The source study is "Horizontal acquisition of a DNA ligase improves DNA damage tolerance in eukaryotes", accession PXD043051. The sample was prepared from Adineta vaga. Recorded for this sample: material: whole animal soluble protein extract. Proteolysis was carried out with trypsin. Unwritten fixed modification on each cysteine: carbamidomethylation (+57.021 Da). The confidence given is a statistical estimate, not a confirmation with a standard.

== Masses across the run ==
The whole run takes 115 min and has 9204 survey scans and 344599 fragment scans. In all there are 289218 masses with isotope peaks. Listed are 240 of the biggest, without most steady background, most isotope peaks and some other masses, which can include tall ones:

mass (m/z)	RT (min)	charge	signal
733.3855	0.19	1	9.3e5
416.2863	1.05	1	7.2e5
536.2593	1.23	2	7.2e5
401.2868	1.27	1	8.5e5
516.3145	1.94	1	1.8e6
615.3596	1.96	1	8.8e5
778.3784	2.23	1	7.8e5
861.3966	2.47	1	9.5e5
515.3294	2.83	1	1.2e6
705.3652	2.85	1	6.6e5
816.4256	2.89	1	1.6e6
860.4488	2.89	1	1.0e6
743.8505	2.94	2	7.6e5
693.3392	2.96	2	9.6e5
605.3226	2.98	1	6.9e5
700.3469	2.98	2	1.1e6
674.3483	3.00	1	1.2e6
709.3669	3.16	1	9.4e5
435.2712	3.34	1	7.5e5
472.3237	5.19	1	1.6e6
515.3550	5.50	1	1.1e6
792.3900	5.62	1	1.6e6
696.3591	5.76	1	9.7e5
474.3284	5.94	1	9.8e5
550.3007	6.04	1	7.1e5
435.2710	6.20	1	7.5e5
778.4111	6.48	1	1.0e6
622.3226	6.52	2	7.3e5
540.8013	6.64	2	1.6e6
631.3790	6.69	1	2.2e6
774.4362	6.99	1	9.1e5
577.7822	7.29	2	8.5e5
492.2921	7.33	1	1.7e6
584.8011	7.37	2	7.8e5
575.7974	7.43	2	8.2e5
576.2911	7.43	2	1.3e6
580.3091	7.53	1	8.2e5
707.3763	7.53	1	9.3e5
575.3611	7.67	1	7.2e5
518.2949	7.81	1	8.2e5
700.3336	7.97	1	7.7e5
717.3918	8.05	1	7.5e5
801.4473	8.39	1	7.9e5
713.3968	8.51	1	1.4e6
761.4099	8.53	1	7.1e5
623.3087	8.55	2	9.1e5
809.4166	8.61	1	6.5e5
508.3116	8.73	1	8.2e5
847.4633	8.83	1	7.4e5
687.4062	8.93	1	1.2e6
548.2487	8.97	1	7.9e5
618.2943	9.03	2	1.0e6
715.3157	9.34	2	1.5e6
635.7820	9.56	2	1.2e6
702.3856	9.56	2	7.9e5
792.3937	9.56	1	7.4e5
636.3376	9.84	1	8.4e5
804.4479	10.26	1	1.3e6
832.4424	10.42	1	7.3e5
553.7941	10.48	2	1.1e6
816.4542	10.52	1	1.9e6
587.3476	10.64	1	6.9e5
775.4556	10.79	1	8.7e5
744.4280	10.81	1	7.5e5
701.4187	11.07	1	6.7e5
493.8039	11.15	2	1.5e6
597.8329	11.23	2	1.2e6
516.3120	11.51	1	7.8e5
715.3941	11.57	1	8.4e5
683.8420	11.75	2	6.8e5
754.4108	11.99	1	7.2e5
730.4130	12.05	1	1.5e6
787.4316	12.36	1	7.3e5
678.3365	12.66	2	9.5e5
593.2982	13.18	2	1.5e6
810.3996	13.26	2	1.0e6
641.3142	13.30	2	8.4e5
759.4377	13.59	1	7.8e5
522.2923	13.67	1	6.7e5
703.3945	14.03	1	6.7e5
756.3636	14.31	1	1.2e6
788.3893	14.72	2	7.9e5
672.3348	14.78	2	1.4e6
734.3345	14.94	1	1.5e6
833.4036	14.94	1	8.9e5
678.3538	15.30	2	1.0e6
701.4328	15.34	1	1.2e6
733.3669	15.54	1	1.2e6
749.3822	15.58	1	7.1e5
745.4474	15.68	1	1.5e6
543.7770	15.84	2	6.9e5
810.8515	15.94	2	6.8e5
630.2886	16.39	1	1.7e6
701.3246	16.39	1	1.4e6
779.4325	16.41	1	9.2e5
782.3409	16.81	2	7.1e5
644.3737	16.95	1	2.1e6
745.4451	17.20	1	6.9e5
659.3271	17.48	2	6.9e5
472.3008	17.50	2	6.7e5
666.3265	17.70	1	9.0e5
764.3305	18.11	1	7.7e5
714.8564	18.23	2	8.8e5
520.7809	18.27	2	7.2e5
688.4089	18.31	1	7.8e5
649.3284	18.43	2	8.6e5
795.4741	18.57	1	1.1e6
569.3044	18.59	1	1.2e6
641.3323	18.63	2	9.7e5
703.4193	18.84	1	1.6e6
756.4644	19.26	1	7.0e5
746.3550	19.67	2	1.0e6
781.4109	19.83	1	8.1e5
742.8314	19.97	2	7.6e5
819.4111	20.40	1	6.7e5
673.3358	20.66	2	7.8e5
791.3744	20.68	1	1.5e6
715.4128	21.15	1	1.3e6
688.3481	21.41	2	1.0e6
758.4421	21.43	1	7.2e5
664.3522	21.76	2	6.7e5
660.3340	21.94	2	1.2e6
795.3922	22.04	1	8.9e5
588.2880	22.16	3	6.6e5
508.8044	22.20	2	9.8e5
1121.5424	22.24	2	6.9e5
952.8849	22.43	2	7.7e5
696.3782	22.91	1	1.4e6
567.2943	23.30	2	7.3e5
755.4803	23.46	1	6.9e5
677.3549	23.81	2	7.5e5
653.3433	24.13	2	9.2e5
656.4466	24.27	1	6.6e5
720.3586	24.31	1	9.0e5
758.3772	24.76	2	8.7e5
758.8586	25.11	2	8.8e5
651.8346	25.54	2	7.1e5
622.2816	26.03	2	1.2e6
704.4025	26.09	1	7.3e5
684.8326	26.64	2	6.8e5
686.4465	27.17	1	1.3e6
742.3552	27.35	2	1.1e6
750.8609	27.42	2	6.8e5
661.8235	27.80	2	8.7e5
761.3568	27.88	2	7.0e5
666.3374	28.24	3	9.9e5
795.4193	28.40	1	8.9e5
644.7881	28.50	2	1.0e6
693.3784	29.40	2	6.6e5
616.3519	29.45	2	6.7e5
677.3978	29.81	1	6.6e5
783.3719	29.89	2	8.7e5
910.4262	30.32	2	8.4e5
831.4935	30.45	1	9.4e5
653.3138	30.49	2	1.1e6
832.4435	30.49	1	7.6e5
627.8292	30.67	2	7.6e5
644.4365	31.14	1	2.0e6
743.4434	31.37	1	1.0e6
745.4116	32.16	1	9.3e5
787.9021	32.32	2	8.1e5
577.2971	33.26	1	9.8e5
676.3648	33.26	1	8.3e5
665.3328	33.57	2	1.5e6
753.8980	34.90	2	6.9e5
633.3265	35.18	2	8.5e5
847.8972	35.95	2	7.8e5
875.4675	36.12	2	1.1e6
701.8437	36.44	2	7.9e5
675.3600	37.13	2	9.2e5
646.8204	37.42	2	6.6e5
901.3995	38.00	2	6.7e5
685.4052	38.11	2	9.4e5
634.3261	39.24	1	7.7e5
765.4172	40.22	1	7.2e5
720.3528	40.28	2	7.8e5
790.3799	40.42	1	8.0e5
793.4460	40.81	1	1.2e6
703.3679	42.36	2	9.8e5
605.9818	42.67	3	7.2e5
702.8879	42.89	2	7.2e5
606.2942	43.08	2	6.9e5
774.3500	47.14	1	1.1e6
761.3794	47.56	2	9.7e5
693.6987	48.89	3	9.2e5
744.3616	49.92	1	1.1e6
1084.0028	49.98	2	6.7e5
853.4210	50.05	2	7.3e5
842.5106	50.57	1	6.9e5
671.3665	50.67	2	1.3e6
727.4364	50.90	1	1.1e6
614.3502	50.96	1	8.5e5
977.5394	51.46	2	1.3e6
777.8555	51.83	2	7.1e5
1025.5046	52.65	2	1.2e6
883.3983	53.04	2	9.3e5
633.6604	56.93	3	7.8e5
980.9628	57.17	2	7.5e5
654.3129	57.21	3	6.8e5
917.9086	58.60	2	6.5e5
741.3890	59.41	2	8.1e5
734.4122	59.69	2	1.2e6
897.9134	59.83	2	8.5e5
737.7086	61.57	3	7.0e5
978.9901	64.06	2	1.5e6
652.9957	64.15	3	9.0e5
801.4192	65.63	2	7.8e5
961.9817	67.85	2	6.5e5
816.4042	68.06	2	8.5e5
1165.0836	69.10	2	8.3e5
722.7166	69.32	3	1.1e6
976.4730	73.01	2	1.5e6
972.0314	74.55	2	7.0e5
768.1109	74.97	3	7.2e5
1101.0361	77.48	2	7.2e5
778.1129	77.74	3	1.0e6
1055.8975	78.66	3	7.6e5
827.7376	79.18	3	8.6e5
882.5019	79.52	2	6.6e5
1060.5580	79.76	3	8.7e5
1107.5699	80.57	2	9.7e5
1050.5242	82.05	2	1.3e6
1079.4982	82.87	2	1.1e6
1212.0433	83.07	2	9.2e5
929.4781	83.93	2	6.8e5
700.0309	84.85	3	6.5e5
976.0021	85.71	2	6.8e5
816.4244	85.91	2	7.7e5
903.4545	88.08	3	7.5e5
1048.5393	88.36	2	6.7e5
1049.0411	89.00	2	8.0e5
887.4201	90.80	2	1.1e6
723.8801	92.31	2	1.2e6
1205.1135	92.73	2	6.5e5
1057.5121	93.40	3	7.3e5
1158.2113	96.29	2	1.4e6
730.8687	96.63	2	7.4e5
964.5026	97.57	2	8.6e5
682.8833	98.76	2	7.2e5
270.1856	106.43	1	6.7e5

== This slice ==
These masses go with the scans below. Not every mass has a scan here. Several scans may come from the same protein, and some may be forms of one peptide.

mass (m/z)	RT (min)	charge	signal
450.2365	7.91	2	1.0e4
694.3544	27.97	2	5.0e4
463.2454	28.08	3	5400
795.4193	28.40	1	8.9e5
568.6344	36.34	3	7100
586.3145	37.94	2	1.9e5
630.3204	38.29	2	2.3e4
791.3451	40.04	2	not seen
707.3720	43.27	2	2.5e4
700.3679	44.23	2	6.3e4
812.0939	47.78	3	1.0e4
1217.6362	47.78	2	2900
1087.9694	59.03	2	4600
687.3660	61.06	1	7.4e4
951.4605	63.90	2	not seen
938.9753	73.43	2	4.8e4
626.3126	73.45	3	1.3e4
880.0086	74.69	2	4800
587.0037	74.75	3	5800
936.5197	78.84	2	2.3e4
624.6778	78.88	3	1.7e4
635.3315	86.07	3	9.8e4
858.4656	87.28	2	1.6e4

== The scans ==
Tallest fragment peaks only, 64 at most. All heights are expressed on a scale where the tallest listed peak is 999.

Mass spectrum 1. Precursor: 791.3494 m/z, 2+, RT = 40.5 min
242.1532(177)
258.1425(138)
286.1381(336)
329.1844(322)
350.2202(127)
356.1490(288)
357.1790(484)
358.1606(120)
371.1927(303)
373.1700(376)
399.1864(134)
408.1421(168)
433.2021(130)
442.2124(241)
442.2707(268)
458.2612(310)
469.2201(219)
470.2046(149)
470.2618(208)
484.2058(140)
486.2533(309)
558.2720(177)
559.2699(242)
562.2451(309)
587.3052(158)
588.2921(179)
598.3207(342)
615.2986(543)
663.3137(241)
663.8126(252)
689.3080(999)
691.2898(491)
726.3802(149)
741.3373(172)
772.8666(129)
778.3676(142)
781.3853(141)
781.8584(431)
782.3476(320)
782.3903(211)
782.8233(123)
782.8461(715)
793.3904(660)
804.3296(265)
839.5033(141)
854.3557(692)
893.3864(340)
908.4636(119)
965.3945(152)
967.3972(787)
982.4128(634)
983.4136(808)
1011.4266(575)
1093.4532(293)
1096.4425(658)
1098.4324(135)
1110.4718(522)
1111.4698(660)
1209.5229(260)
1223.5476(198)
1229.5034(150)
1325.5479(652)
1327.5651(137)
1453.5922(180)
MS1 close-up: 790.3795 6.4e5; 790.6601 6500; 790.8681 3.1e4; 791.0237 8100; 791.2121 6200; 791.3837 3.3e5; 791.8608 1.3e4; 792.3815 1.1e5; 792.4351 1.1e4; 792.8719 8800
Rank 1: KEDIEYDMYGYR, probability 75%
Ions assigned: b2 258.14, b3-17 356.15, int. EDI 358.16, b3 373.17, int. EYD 408.14, a4 458.26, b4-17 469.22, y7^2 484.21, b4 486.25, y4 558.27, a5 587.31, b5 615.30, y5 689.31, b6 778.37, precursor-18^2 782.35, precursor-17^2 782.85, y6 804.33, b7 893.39, y7 967.40, y8 1096.44, y9 1209.52, y11 1453.59

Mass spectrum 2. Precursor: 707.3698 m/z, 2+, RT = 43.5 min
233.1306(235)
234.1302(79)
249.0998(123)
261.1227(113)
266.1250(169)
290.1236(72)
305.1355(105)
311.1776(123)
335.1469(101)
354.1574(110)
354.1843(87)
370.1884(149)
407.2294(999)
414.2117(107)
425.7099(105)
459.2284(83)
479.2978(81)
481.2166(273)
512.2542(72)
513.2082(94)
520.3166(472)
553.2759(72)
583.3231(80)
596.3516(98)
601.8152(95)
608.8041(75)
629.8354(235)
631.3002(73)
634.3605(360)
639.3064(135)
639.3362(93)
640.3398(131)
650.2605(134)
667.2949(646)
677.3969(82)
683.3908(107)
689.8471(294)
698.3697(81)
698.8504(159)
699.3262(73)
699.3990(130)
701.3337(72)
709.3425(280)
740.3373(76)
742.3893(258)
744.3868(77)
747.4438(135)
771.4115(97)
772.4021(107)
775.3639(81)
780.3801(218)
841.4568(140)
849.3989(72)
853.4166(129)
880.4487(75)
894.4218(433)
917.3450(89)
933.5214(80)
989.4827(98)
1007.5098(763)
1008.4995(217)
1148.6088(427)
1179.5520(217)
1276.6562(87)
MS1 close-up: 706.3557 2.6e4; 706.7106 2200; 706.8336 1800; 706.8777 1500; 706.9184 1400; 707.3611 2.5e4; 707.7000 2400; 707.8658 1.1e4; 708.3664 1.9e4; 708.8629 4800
Rank 1: HQSQWINLPYK, probability 99%
Ions assigned: int. PY-28 233.13, b2-17 249.10, int. PY 261.12, b2 266.13, b3-18 335.15, y3 407.23, int. WIN 414.21, b4 481.22, y4 520.32, y10-18^2 629.84, y5 634.36, b5 667.29, precursor-18^2 698.37, precursor-17^2 698.85, y6 747.44, b6 780.38, b7 894.42, y7 933.52, b8 1007.51, y9 1148.61

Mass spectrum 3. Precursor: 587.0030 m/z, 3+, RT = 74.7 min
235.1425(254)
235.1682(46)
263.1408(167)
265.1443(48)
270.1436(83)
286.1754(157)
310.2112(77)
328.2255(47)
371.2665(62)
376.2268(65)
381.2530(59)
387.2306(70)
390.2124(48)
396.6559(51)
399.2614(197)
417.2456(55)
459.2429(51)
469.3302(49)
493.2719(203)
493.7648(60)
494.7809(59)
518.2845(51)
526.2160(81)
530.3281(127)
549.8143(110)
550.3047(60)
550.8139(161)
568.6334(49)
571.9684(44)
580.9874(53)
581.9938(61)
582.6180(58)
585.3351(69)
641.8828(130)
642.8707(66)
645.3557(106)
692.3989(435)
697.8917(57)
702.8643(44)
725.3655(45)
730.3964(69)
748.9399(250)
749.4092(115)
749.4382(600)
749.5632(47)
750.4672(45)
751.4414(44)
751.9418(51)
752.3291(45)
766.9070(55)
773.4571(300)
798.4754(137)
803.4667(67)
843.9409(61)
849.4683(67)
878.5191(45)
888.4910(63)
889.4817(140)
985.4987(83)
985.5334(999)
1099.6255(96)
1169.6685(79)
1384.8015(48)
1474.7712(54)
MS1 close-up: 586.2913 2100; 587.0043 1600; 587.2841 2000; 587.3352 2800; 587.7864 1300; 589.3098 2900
Rank 1: YVLTLALPDKDIELR, probability 99%
Ions assigned: a2 235.14, b2 263.14, int. TLA 286.18, int. LTL 328.23, b3 376.23, y6^2 387.23, int. LTLA 399.26, y3 417.25, y8^2 493.27, y4 530.33, y9^2 549.81, y10^2 585.34, y11^2 641.88, y5 645.36, y12^2 692.40, y13^2 748.94, y6 773.46, y14^2 798.48, y7 888.49, y8 985.53, y10 1169.67

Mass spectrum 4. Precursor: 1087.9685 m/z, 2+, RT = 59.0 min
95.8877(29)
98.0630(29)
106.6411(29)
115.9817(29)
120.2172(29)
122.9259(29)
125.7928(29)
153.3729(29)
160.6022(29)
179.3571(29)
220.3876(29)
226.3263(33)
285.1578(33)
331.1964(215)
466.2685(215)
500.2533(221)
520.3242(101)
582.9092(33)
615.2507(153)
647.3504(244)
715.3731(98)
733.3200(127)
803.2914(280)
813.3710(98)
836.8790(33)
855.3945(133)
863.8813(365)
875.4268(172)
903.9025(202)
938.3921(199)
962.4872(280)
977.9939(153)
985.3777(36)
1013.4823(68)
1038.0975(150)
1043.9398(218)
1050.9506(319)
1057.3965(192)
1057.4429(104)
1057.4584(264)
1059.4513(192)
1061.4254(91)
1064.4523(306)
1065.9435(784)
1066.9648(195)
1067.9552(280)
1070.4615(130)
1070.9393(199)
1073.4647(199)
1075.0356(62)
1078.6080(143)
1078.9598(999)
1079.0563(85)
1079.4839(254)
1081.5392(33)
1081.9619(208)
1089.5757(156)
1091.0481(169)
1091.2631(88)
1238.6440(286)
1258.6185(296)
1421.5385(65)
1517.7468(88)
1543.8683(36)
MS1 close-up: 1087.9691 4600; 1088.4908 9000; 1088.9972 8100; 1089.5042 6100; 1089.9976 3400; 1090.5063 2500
Rank 1: not identified

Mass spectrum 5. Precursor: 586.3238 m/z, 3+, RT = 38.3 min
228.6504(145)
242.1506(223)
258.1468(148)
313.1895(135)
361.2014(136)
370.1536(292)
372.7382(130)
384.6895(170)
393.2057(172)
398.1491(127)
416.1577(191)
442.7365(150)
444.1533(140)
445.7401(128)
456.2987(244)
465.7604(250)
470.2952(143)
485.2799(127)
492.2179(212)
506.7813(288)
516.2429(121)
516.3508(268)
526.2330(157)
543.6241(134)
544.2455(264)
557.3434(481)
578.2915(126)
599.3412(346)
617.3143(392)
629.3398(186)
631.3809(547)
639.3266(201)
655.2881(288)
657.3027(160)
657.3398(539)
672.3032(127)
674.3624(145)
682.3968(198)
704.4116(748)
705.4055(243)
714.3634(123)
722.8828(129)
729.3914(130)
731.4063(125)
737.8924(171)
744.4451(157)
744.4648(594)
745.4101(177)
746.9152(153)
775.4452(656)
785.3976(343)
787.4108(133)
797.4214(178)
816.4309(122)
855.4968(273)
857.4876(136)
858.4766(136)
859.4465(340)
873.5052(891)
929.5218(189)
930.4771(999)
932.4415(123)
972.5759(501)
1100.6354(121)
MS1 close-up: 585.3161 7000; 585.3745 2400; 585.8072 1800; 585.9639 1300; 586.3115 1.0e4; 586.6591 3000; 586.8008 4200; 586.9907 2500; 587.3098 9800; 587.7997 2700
Rank 1: KHDYLQVEIDKLQK, probability 50%; KHDYIQVEIDKLQK, probability 50%
Ions assigned under the best match: y2-17 258.15, y6^2 372.74, b6-17^2 384.69, b6^2 393.21, int. HDY 416.16, b7^2 442.74, y4 516.35, a5 629.34, y5 631.38, b5-18 639.33, b5 657.34, y12-17^2 737.89, y6 744.46, b6 785.40, b13-17^2 797.42, y7-18 855.50, y7 873.51, y8 972.58, y9 1100.64
Probable co-eluting peptide: LQAEIQQWR (2+), giving b2 242.15, b3 313.19, y2 361.20, y4 617.31, y6 859.45, y7 930.48

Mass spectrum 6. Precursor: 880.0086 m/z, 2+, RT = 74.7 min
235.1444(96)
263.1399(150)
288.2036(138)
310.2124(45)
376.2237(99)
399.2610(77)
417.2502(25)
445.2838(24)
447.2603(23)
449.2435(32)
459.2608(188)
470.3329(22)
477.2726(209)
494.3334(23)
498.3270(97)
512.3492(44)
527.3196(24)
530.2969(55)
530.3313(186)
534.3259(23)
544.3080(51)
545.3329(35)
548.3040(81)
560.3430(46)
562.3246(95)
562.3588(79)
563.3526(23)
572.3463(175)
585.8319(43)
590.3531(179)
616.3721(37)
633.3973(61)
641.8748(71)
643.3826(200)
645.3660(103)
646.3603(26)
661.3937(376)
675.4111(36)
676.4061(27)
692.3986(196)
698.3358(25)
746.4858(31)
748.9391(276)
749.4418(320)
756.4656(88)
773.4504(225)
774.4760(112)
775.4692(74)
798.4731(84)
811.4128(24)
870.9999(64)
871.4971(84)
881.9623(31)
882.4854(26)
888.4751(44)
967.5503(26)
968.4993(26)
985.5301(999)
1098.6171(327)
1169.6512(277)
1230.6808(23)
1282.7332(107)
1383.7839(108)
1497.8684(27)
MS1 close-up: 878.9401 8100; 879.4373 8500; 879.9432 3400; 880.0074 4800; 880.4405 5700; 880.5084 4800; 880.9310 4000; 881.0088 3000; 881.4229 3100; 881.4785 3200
The same neutral mass as scan 3, in a different charge state and at about the same time. Shared peaks include that scan's y6, y7, y8, y10, y11^2, y12^2, y13^2 and y14^2.
Rank 1: YVLTLALPDKDIELR, probability 99%
Ions assigned: a2 235.14, b2 263.14, y2 288.20, b3 376.22, int. LTLA 399.26, y3 417.25, b4-18 459.26, b4 477.27, y4 530.33, a5 562.36, b5-18 572.35, b5 590.35, a6 633.40, y11^2 641.87, b6-18 643.38, y5 645.37, b6 661.39, y12^2 692.40, int. PDKDIE 698.34, a7 746.49, y13^2 748.94, y13^2 iso1 749.44, b7-18 756.47, y6 773.45, b7 774.48, y14^2 798.47, precursor-18^2 871.00, precursor-17^2 871.50, y7 888.48, y8-17 968.50, y8 985.53, y9 1098.62, y10 1169.65, y11 1282.73, y12 1383.78

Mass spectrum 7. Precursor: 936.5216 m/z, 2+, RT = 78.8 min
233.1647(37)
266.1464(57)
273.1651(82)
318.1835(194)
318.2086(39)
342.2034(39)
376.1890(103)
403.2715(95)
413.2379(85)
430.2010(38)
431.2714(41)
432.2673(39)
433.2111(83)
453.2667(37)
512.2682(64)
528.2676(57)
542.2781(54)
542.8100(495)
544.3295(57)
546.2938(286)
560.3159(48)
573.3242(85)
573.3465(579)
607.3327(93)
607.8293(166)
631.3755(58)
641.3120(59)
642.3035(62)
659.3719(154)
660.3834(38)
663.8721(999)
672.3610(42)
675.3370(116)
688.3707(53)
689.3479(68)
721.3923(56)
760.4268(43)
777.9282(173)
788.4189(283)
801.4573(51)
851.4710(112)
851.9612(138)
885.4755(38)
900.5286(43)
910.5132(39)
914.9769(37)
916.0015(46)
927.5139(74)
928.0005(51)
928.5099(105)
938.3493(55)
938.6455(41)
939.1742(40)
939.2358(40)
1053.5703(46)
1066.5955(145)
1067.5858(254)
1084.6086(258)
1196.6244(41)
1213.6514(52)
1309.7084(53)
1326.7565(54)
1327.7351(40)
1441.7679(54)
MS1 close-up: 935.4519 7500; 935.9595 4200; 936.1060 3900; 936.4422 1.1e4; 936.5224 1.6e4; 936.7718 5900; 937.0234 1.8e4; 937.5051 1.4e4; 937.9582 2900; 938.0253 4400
Rank 1: AVFIDLEPSVIDEIRR, probability 99%
Ions assigned: b3 318.18, int. IDL 342.20, int. FID 376.19, a4 403.27, b4 431.27, y9^2 542.81, b5 546.29, y4 573.35, y10^2 607.33, int. PSVIDE 641.31, b6 659.37, y11^2 663.87, y5 688.37, y12^2 721.39, a7 760.43, y13^2 777.93, b7 788.42, y6 801.46, y14^2 851.47, b8 885.48, y7 900.53, precursor-18^2 927.51, precursor-17^2 928.00, precursor-17^2 iso1 928.51, b10-18 1053.57, y9-18 1066.60, y9-17 1067.59, y9 1084.61, y10-17 1196.62, y10 1213.65, y11-17 1309.71, y11 1326.76, y12 1441.77

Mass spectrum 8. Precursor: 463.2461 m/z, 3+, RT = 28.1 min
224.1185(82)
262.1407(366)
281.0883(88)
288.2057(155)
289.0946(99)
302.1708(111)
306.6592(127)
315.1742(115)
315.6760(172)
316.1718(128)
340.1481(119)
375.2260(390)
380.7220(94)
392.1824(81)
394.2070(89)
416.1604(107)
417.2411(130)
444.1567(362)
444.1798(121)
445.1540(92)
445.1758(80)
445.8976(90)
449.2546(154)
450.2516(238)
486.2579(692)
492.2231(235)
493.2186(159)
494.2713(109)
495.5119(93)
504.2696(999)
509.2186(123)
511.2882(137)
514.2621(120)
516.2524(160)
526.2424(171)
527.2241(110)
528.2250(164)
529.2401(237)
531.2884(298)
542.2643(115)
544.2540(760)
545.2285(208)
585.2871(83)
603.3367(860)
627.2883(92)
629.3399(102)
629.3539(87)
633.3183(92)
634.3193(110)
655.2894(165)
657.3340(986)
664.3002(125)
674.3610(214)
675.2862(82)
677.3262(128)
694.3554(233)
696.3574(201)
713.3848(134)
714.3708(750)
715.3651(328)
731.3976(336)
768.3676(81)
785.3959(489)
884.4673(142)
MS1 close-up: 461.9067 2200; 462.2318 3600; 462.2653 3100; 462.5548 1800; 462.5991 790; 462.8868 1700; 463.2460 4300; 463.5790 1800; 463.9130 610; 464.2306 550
Rank 1: KHDYLQVEIDK, probability 50%; KHDYIQVEIDK, probability 50%
Ions assigned under the best match: y2 262.14, y5^2 302.17, y3 375.23, int. DYL 392.18, int. HDY 416.16, y4-18 486.26, y4 504.27, b4-18 526.24, b4-17 527.22, int. HDYL 529.24, b4 544.25, y5 603.34, a5 629.34, b5 657.33, y6-18 713.38, y6-17 714.37, y6 731.40, b6-17 768.37, b6 785.40, b7 884.47

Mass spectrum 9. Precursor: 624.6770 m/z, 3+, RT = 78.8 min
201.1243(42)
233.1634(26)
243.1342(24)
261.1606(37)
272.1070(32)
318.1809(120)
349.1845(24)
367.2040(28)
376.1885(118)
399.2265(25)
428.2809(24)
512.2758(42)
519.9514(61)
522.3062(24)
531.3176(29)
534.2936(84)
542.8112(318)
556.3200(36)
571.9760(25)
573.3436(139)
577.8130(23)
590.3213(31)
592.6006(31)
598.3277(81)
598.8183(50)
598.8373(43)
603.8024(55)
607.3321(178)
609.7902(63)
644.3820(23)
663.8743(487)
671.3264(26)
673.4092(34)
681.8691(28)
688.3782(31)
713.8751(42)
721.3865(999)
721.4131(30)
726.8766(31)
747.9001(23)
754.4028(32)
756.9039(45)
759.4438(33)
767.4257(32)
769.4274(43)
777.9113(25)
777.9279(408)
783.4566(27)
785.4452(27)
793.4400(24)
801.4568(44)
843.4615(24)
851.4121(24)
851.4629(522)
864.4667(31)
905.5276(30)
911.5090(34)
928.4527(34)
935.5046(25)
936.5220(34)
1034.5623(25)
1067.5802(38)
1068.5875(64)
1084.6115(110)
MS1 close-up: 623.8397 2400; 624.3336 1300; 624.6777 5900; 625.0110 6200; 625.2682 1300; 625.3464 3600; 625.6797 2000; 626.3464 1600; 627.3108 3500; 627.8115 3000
The same neutral mass as scan 7, at another charge and at about the same time. Shared peaks include that scan's y6, y9, y9^2, y10^2, y11^2, y12^2, y13^2 and y14^2.
Rank 1: AVFIDLEPSVIDEIRR, probability 99%
Ions assigned: int. FI-28 233.16, int. LE 243.13, int. FI 261.16, b3 318.18, int. FID 376.19, int. PSVID 512.28, y9-17^2 534.29, y9^2 542.81, y4-17 556.32, y4 573.34, y10-18^2 598.33, y10-17^2 598.82, y10^2 607.33, y11^2 663.87, y5 688.38, y12^2 721.39, y13^2 777.93, y6-18 783.46, y6 801.46, y14^2 851.46, precursor^2 936.52, y9-17 1067.58, y9 1084.61

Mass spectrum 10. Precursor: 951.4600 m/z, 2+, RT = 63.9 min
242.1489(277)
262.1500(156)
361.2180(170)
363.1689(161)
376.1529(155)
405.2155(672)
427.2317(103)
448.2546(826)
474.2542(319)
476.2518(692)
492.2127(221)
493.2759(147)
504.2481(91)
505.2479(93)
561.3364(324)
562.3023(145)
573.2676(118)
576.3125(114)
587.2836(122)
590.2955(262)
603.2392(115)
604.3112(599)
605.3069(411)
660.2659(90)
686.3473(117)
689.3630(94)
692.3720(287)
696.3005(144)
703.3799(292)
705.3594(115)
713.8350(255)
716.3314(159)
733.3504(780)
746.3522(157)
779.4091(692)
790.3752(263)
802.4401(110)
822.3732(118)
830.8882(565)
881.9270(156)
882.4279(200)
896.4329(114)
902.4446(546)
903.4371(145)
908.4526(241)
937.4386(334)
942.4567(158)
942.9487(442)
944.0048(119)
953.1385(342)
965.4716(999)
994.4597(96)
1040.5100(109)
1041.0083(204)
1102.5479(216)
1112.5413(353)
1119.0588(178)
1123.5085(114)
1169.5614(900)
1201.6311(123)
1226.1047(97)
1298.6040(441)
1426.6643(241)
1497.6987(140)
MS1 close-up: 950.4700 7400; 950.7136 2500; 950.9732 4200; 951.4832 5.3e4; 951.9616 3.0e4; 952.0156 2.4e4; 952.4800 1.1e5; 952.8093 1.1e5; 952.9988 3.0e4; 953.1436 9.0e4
Rank 1: LQYAQEGFGESM[Oxidation]LAVSR, probability 99%
Ions assigned: b2 242.15, y2 262.15, y3 361.22, int. QYA 363.17, b3 405.22, a4 448.25, b4 476.25, a5 576.31, b5-17 587.28, b5 604.31, y6 692.37, a6 705.36, y13^2 713.84, b6-17 716.33, b6 733.35, y7 779.41, b7 790.38, y15-17^2 822.37, y15^2 830.89, y8 908.45, b8 937.44, precursor-18^2 942.46, precursor-17^2 942.95, y9 965.47, b9 994.46, y10 1112.54, b10 1123.51, y11 1169.56, y12 1298.60, y13 1426.66, y14 1497.70

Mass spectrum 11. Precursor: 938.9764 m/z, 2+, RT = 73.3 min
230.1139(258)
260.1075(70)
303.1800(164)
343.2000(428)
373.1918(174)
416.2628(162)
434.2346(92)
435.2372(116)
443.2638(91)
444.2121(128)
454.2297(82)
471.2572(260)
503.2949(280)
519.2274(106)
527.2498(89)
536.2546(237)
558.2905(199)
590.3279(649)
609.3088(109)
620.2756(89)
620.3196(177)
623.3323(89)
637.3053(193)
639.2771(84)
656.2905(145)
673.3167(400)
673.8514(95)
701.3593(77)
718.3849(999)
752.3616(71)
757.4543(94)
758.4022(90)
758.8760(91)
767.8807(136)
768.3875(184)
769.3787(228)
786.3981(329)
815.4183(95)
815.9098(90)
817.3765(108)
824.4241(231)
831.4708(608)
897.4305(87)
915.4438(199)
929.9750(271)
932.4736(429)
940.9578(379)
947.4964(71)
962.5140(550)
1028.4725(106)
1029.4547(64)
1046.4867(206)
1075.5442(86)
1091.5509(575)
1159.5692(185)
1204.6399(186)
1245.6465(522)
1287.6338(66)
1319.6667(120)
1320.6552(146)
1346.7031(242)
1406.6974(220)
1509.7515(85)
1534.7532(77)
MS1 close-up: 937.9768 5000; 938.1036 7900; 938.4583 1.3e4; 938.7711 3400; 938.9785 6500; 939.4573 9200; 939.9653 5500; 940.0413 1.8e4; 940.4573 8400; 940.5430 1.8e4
Rank 1: TQLQSDIEMLQSSIQR, probability 99%
Ions assigned: b2 230.11, y2 303.18, b3 343.20, int. MLQ 373.19, y3 416.26, a4 443.26, int. LQSD 444.21, b4-17 454.23, b4 471.26, y4 503.29, b5 558.29, y5 590.33, b6-17 656.29, b6 673.32, y6-17 701.36, y6 718.38, a7 758.40, y13-18^2 758.88, y13^2 767.88, b7-18 768.39, b7-17 769.38, b7 786.40, y14-18^2 815.42, y14-17^2 815.91, y14^2 824.42, y7 831.47, b8-18 897.43, b8 915.44, precursor-18^2 929.98, y8 962.51, b9-18 1028.47, b9-17 1029.45, b9 1046.49, y9 1091.55, b10 1159.57, y10 1204.64, b11 1287.63, y11 1319.67, y12 1406.70, y13 1534.75

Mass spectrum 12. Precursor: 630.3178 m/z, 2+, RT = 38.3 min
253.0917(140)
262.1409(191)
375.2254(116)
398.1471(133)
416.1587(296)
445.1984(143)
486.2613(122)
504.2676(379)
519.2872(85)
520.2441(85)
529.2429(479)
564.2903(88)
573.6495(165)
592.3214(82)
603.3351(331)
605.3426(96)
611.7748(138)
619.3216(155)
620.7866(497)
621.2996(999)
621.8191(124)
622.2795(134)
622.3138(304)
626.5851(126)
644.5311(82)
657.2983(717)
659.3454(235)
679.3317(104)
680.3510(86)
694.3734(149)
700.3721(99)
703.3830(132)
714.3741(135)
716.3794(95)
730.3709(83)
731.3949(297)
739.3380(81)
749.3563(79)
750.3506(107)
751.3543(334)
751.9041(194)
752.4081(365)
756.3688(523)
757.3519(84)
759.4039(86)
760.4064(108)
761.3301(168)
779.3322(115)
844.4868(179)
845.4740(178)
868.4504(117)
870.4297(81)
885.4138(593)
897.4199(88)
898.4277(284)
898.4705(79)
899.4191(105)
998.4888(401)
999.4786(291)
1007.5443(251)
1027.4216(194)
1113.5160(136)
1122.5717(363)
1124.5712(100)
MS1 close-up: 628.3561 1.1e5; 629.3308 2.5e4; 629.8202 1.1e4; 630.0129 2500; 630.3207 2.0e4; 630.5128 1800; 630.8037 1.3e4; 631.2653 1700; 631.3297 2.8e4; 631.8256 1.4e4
Rank 1: HDYLQVEIDK, probability 50%; HDYIQVEIDK, probability 50%
Ions assigned under the best match: b2 253.09, y2 262.14, y3 375.23, b3-18 398.15, b3 416.16, y4-18 486.26, y4 504.27, int. DYLQ 520.24, b4 529.24, y5 603.34, b5 657.30, y6-17 714.37, y6 731.39, b6-17 739.34, b6 756.37, y7 844.49, b7 885.41, b8 998.49, y8 1007.54, b9 1113.52, y9 1122.57

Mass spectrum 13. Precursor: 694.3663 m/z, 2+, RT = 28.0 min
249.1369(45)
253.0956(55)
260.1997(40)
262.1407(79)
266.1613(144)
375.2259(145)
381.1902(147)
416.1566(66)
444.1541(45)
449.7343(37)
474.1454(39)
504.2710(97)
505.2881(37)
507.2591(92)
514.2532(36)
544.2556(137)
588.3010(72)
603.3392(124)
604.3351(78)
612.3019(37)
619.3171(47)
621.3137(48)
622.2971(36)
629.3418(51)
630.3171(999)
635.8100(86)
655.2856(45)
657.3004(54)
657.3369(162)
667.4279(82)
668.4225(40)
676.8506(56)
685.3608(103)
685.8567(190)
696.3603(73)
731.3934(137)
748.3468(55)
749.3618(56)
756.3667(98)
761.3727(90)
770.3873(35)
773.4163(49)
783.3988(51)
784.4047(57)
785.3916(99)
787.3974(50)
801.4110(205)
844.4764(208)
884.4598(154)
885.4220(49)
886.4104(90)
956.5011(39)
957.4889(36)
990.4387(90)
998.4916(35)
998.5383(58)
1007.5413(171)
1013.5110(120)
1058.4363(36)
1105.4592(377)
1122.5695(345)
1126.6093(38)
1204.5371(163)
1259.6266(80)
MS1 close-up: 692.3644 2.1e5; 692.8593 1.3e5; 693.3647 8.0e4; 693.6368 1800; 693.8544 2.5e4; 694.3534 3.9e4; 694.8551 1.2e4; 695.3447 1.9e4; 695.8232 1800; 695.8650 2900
Rank 1: KHDYLQVEIDK, probability 50%; KHDYIQVEIDK, probability 50%
Ions assigned under the best match: b2-17 249.14, int. HD 253.10, y2 262.14, b2 266.16, y3 375.23, b3 381.19, int. HDY 416.16, y4 504.27, b8^2 507.26, b4 544.26, y5 603.34, b10-18^2 612.30, b10^2 621.31, a5 629.34, y10^2 630.32, b5 657.34, precursor-18^2 685.36, precursor-17^2 685.86, y6 731.39, b6 785.39, y7 844.48, b7 884.46, y8 1007.54, b8 1013.51, y9 1122.57, b9 1126.61, y10 1259.63

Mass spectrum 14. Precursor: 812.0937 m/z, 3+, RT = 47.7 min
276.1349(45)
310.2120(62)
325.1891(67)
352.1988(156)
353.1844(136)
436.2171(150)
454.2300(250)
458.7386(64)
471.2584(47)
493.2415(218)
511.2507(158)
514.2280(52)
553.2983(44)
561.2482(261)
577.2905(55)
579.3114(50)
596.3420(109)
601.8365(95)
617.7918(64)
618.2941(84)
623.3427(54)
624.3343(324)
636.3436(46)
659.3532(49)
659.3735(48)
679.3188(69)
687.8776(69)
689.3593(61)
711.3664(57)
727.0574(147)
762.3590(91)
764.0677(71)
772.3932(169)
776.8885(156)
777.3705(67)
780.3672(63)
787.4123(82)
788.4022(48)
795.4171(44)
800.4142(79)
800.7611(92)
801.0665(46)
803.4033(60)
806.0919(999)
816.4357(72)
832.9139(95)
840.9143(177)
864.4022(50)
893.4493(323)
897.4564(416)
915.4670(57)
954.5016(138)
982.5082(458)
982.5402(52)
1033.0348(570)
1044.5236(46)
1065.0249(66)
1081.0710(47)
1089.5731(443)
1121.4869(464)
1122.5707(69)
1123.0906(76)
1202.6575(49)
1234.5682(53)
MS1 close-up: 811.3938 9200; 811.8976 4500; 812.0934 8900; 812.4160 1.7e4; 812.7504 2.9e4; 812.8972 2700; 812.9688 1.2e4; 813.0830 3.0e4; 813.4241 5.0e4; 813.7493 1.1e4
Rank 1: QQITGIIQMHLQQQQQQQQK, probability 99%
Ions assigned: b3-18 352.20, b3-17 353.18, b4-17 454.23, b4 471.26, b5-17 511.25, b6-18 623.34, b6-17 624.33, y5 659.35, y11^2 711.37, y12^2 776.89, y6 787.41, precursor-18^3 806.09, y13^2 840.91, y14^2 897.46, y7 915.47, y16^2 982.51, y17^2 1033.03, y18-17^2 1081.07, y18^2 1089.57

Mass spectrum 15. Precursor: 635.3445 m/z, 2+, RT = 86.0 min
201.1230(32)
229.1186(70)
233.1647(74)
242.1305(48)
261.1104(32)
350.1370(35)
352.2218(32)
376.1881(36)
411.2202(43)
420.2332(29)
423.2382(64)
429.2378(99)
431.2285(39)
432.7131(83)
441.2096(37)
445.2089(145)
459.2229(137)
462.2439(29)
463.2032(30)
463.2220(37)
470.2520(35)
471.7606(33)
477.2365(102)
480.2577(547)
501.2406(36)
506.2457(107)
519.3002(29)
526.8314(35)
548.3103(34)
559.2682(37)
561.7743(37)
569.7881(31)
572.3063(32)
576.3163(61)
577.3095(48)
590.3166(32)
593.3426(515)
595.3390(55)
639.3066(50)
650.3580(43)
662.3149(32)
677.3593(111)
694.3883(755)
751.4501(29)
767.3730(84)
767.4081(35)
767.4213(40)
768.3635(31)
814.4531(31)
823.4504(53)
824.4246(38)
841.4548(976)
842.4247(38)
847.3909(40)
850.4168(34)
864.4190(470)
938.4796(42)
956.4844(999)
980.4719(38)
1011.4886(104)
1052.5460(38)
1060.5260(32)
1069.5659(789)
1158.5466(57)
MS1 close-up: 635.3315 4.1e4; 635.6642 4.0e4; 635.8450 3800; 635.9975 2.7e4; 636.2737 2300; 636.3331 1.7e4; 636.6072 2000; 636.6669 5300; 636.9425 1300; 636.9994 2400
Rank 1: SILDFTIGFTR, probability 99%
Ions assigned: b2 201.12, int. LD 229.12, int. LDF 376.19, b4-18 411.22, y3 423.24, b4 429.24, y4-18 462.24, y4-17 463.22, int. LDFT 477.24, y4 480.26, y5-17 576.32, y5 593.34, b6 677.36, y6 694.39, y7-18 823.45, y7-17 824.42, y7 841.45, y8-18 938.48, y8 956.48, y9-17 1052.55, y9 1069.57

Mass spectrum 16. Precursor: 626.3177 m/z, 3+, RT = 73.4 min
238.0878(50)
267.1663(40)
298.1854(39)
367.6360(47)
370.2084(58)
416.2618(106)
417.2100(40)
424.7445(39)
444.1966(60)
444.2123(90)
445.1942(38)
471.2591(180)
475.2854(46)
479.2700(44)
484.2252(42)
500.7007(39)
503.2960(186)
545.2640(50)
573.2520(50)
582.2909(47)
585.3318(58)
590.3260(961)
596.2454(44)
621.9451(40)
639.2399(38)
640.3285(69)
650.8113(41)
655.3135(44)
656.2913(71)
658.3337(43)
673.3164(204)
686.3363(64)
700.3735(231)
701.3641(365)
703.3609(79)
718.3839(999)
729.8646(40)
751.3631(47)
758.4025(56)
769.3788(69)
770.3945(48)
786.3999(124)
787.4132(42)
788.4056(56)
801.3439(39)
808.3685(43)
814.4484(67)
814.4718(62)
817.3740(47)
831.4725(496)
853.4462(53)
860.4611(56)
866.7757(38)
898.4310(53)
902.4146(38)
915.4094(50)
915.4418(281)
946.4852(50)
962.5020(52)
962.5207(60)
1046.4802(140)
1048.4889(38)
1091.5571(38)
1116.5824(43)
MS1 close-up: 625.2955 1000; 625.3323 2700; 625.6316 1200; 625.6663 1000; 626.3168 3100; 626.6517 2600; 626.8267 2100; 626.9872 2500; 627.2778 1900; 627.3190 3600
Same neutral mass as scan 11, in a different charge state and at about the same time. Recurring here: scan 11's b9, y3, y4, y5, y6, y7, y8 and y9.
Rank 1: TQLQSDIEMLQSSIQR, probability 99%
Ions assigned: int. QLQ 370.21, y3 416.26, int. LQSD 444.21, int. SDIE 445.19, b4 471.26, y4 503.30, y5 590.33, b6-18 655.31, b6-17 656.29, b6 673.32, y6-18 700.37, y6-17 701.36, y6 718.38, a7 758.40, b7-17 769.38, b7 786.40, y7-17 814.45, y7 831.47, b8 915.44, y8 962.50, b9 1046.48, y9 1091.56

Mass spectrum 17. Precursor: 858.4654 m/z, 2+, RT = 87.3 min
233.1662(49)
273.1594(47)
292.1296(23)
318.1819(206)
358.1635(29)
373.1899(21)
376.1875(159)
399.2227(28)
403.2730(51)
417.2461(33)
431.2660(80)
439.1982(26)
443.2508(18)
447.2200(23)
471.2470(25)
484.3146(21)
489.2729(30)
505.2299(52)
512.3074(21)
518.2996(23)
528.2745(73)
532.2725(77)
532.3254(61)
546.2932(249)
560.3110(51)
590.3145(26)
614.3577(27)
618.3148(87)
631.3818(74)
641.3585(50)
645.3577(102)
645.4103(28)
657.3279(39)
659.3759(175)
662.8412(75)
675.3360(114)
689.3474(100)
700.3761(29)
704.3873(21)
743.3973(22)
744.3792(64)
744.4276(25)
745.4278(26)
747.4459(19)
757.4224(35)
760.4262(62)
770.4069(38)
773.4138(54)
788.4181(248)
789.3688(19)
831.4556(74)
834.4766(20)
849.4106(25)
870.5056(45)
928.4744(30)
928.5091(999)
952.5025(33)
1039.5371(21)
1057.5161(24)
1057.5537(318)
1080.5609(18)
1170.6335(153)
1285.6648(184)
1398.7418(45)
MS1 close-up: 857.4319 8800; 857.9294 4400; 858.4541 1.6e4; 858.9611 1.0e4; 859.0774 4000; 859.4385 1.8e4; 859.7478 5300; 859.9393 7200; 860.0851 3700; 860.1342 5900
Compared with scan 9, the neutral mass is about 156.09 Da lighter. Shared peaks include that scan's b3. Moved by the same mass, divided by the ion's charge: scan 9's y4 to 417.25 (y3 here), y5 to 532.27 (y4 here), y6 to 645.36 (y5 here), y9 to 928.51 (y8 here), y14^2 to 773.41 (y13^2 here).
Rank 1: AVFIDLEPSVIDEIR, probability 99%
Ions assigned: b3 318.18, int. DLE 358.16, int. FID 376.19, a4 403.27, y3 417.25, b4 431.27, int. IDLE 471.25, int. FIDL 489.27, a5 518.30, y4 532.27, b5 546.29, a6 631.38, y5 645.36, b6 659.38, y6 744.43, a7 760.43, b7-18 770.41, y13^2 773.41, b7 788.42, y7 831.46, y8 928.51, y9-18 1039.54, y9 1057.55, y10 1170.63, y11 1285.66, y12 1398.74

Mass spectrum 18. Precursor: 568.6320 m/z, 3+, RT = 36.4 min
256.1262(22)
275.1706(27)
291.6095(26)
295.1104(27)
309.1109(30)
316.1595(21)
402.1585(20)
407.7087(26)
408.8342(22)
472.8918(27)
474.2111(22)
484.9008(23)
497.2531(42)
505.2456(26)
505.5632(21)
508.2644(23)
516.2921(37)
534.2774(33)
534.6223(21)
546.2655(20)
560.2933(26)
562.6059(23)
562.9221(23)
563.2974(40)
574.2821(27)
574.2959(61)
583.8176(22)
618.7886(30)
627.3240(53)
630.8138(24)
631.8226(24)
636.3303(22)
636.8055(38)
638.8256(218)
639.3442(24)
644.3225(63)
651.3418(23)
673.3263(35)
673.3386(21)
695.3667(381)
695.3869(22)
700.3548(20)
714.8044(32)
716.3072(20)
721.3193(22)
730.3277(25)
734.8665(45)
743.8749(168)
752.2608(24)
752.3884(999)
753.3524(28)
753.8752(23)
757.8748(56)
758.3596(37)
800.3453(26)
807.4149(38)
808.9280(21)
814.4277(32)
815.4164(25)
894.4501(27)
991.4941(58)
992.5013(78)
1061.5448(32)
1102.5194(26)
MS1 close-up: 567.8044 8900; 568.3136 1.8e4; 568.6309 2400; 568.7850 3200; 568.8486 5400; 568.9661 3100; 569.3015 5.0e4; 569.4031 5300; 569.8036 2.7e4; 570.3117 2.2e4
Rank 1: SLNIERPSYQNLNR, probability 99%
Ions assigned: y4 516.29, y9^2 574.30, y5-17 627.32, y10^2 638.83, y11^2 695.37, b6-18 695.39, y12-17^2 743.87, y12^2 752.39, y6 807.41, y13^2 808.93, y7 894.45, y8 991.49

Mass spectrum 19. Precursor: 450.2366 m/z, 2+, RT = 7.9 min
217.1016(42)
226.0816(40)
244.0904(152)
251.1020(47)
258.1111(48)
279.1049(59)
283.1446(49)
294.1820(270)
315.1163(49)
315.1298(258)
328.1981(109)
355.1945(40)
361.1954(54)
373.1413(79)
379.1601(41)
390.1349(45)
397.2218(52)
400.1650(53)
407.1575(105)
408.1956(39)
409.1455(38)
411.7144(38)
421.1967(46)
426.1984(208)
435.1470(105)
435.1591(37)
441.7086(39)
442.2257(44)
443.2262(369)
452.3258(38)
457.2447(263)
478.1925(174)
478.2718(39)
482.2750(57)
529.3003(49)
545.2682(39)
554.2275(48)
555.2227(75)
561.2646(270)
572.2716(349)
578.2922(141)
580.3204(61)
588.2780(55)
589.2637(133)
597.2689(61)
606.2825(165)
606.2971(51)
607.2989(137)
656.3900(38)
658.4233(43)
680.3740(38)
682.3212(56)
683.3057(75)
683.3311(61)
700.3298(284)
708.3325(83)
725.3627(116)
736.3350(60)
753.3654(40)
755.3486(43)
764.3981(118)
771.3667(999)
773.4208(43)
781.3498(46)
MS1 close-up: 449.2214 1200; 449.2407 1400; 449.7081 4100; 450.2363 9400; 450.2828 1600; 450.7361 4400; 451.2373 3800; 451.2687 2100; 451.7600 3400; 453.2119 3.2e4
Rank 1: KAQDYFK, probability 99%
Ions assigned: y2 294.18, int. AQD 315.13, b3 328.20, int. QDY 407.16, b4-17 426.20, b4 443.23, y3 457.24, int. AQDY 478.19, int. QDYF 554.23, y4 572.27, a5 578.29, b5-18 588.28, b5-17 589.26, b5 606.28, y5-18 682.32, y5-17 683.31, y5 700.33, b6-17 736.34, y6 771.37

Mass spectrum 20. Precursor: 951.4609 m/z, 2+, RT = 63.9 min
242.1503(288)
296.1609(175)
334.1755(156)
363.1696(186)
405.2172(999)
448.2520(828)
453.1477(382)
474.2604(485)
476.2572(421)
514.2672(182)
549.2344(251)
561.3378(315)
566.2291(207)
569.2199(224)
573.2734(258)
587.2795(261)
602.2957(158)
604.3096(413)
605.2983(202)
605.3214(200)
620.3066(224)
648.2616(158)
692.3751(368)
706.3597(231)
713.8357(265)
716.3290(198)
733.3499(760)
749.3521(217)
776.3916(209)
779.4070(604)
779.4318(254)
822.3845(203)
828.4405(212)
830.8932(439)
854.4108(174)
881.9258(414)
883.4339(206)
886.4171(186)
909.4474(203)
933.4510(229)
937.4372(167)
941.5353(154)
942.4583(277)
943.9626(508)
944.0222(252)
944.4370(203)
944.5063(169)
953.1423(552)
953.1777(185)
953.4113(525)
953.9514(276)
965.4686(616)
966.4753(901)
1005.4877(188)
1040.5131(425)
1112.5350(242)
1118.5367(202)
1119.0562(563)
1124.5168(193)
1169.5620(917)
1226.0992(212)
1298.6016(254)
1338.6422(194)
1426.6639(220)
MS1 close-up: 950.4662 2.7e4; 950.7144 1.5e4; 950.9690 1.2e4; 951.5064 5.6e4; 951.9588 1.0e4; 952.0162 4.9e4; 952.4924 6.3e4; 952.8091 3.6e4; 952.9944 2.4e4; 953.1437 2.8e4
Same precursor as scan 10 and at about the same time. Shared peaks include that scan's y7, y9, y10, y11, y12, y13, y13^2 and y15^2.
Rank 1: LQYAQEGFGESM[Oxidation]LAVSR, probability 99%
Ions assigned: b2 242.15, b3 405.22, b5-17 587.28, b5 604.31, y6 692.38, y13^2 713.84, b6-17 716.33, b6 733.35, y14^2 749.35, y7 779.41, y15^2 830.89, a8 909.45, b8 937.44, precursor-18^2 942.46, y9 965.47, y10 1112.54, y11 1169.56, y12 1298.60, y13 1426.66

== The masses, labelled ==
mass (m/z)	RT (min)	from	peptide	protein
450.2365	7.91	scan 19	KAQDYFK	Prefoldin subunit 5 (A0A813NQJ8)
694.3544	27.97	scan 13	KHDYLQVEIDK (I or L uncertain)	Prefoldin subunit 5 (A0A813NQJ8)
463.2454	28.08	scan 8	KHDYLQVEIDK (I or L uncertain)	Prefoldin subunit 5 (A0A813NQJ8)
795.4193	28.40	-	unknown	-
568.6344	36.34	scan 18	SLNIERPSYQNLNR	Tubulin alpha chain (A0A819F5Z6)
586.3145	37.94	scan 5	KHDYLQVEIDKLQK (I or L uncertain)	Prefoldin subunit 5 (A0A813NQJ8)
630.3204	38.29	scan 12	HDYLQVEIDK (I or L uncertain)	Prefoldin subunit 5 (A0A813NQJ8)
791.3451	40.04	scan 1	KEDIEYDMYGYR (uncertain)	-
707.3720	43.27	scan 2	HQSQWINLPYK	Serpin domain-containing protein (A0A814ZJ78)
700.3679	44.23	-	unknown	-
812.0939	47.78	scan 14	QQITGIIQMHLQQQQQQQQK	Prefoldin subunit 5 (A0A813NQJ8)
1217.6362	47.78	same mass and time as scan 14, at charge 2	QQITGIIQMHLQQQQQQQQK	Prefoldin subunit 5 (A0A813NQJ8)
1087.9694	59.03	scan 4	unknown	-
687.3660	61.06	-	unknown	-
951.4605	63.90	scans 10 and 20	LQYAQEGFGESM[Oxidation]LAVSR	Prefoldin subunit 5 (A0A813NQJ8)
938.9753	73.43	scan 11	TQLQSDIEMLQSSIQR	Prefoldin subunit 5 (A0A813NQJ8)
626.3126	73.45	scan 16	TQLQSDIEMLQSSIQR	Prefoldin subunit 5 (A0A813NQJ8)
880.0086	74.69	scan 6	YVLTLALPDKDIELR	Serpin domain-containing protein (A0A814ZJ78)
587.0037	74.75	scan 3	YVLTLALPDKDIELR	Serpin domain-containing protein (A0A814ZJ78)
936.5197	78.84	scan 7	AVFIDLEPSVIDEIRR	Tubulin alpha chain (A0A819F5Z6)
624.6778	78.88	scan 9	AVFIDLEPSVIDEIRR	Tubulin alpha chain (A0A819F5Z6)
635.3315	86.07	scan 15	SILDFTIGFTR	Serpin domain-containing protein (A0A814ZJ78)
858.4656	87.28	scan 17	AVFIDLEPSVIDEIR	Tubulin alpha chain (A0A819F5Z6)

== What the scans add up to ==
- Scans 2, 3, 6 and 15: 3 peptides of Serpin domain-containing protein (XAT740_LOCUS25844, A0A814ZJ78, Adineta ricciae). These scans cover residues 33-43, 244-254 and 259-273 of its 425 residues.
- Scans 5, 8, 10, 11, 12, 13, 14, 16, 19 and 20: 7 peptides of Prefoldin subunit 5 (EDS130_LOCUS1665, A0A813NQJ8, Adineta ricciae). These scans cover residues 27-59, 105-111, 113-126 and 136-155 of its 155 residues.
- Scans 7, 9, 17 and 18: 3 peptides of Tubulin alpha chain (BJG266_LOCUS39239, A0A819F5Z6, Adineta steineri). These scans cover residues 73-88 and 224-237 of its 458 residues.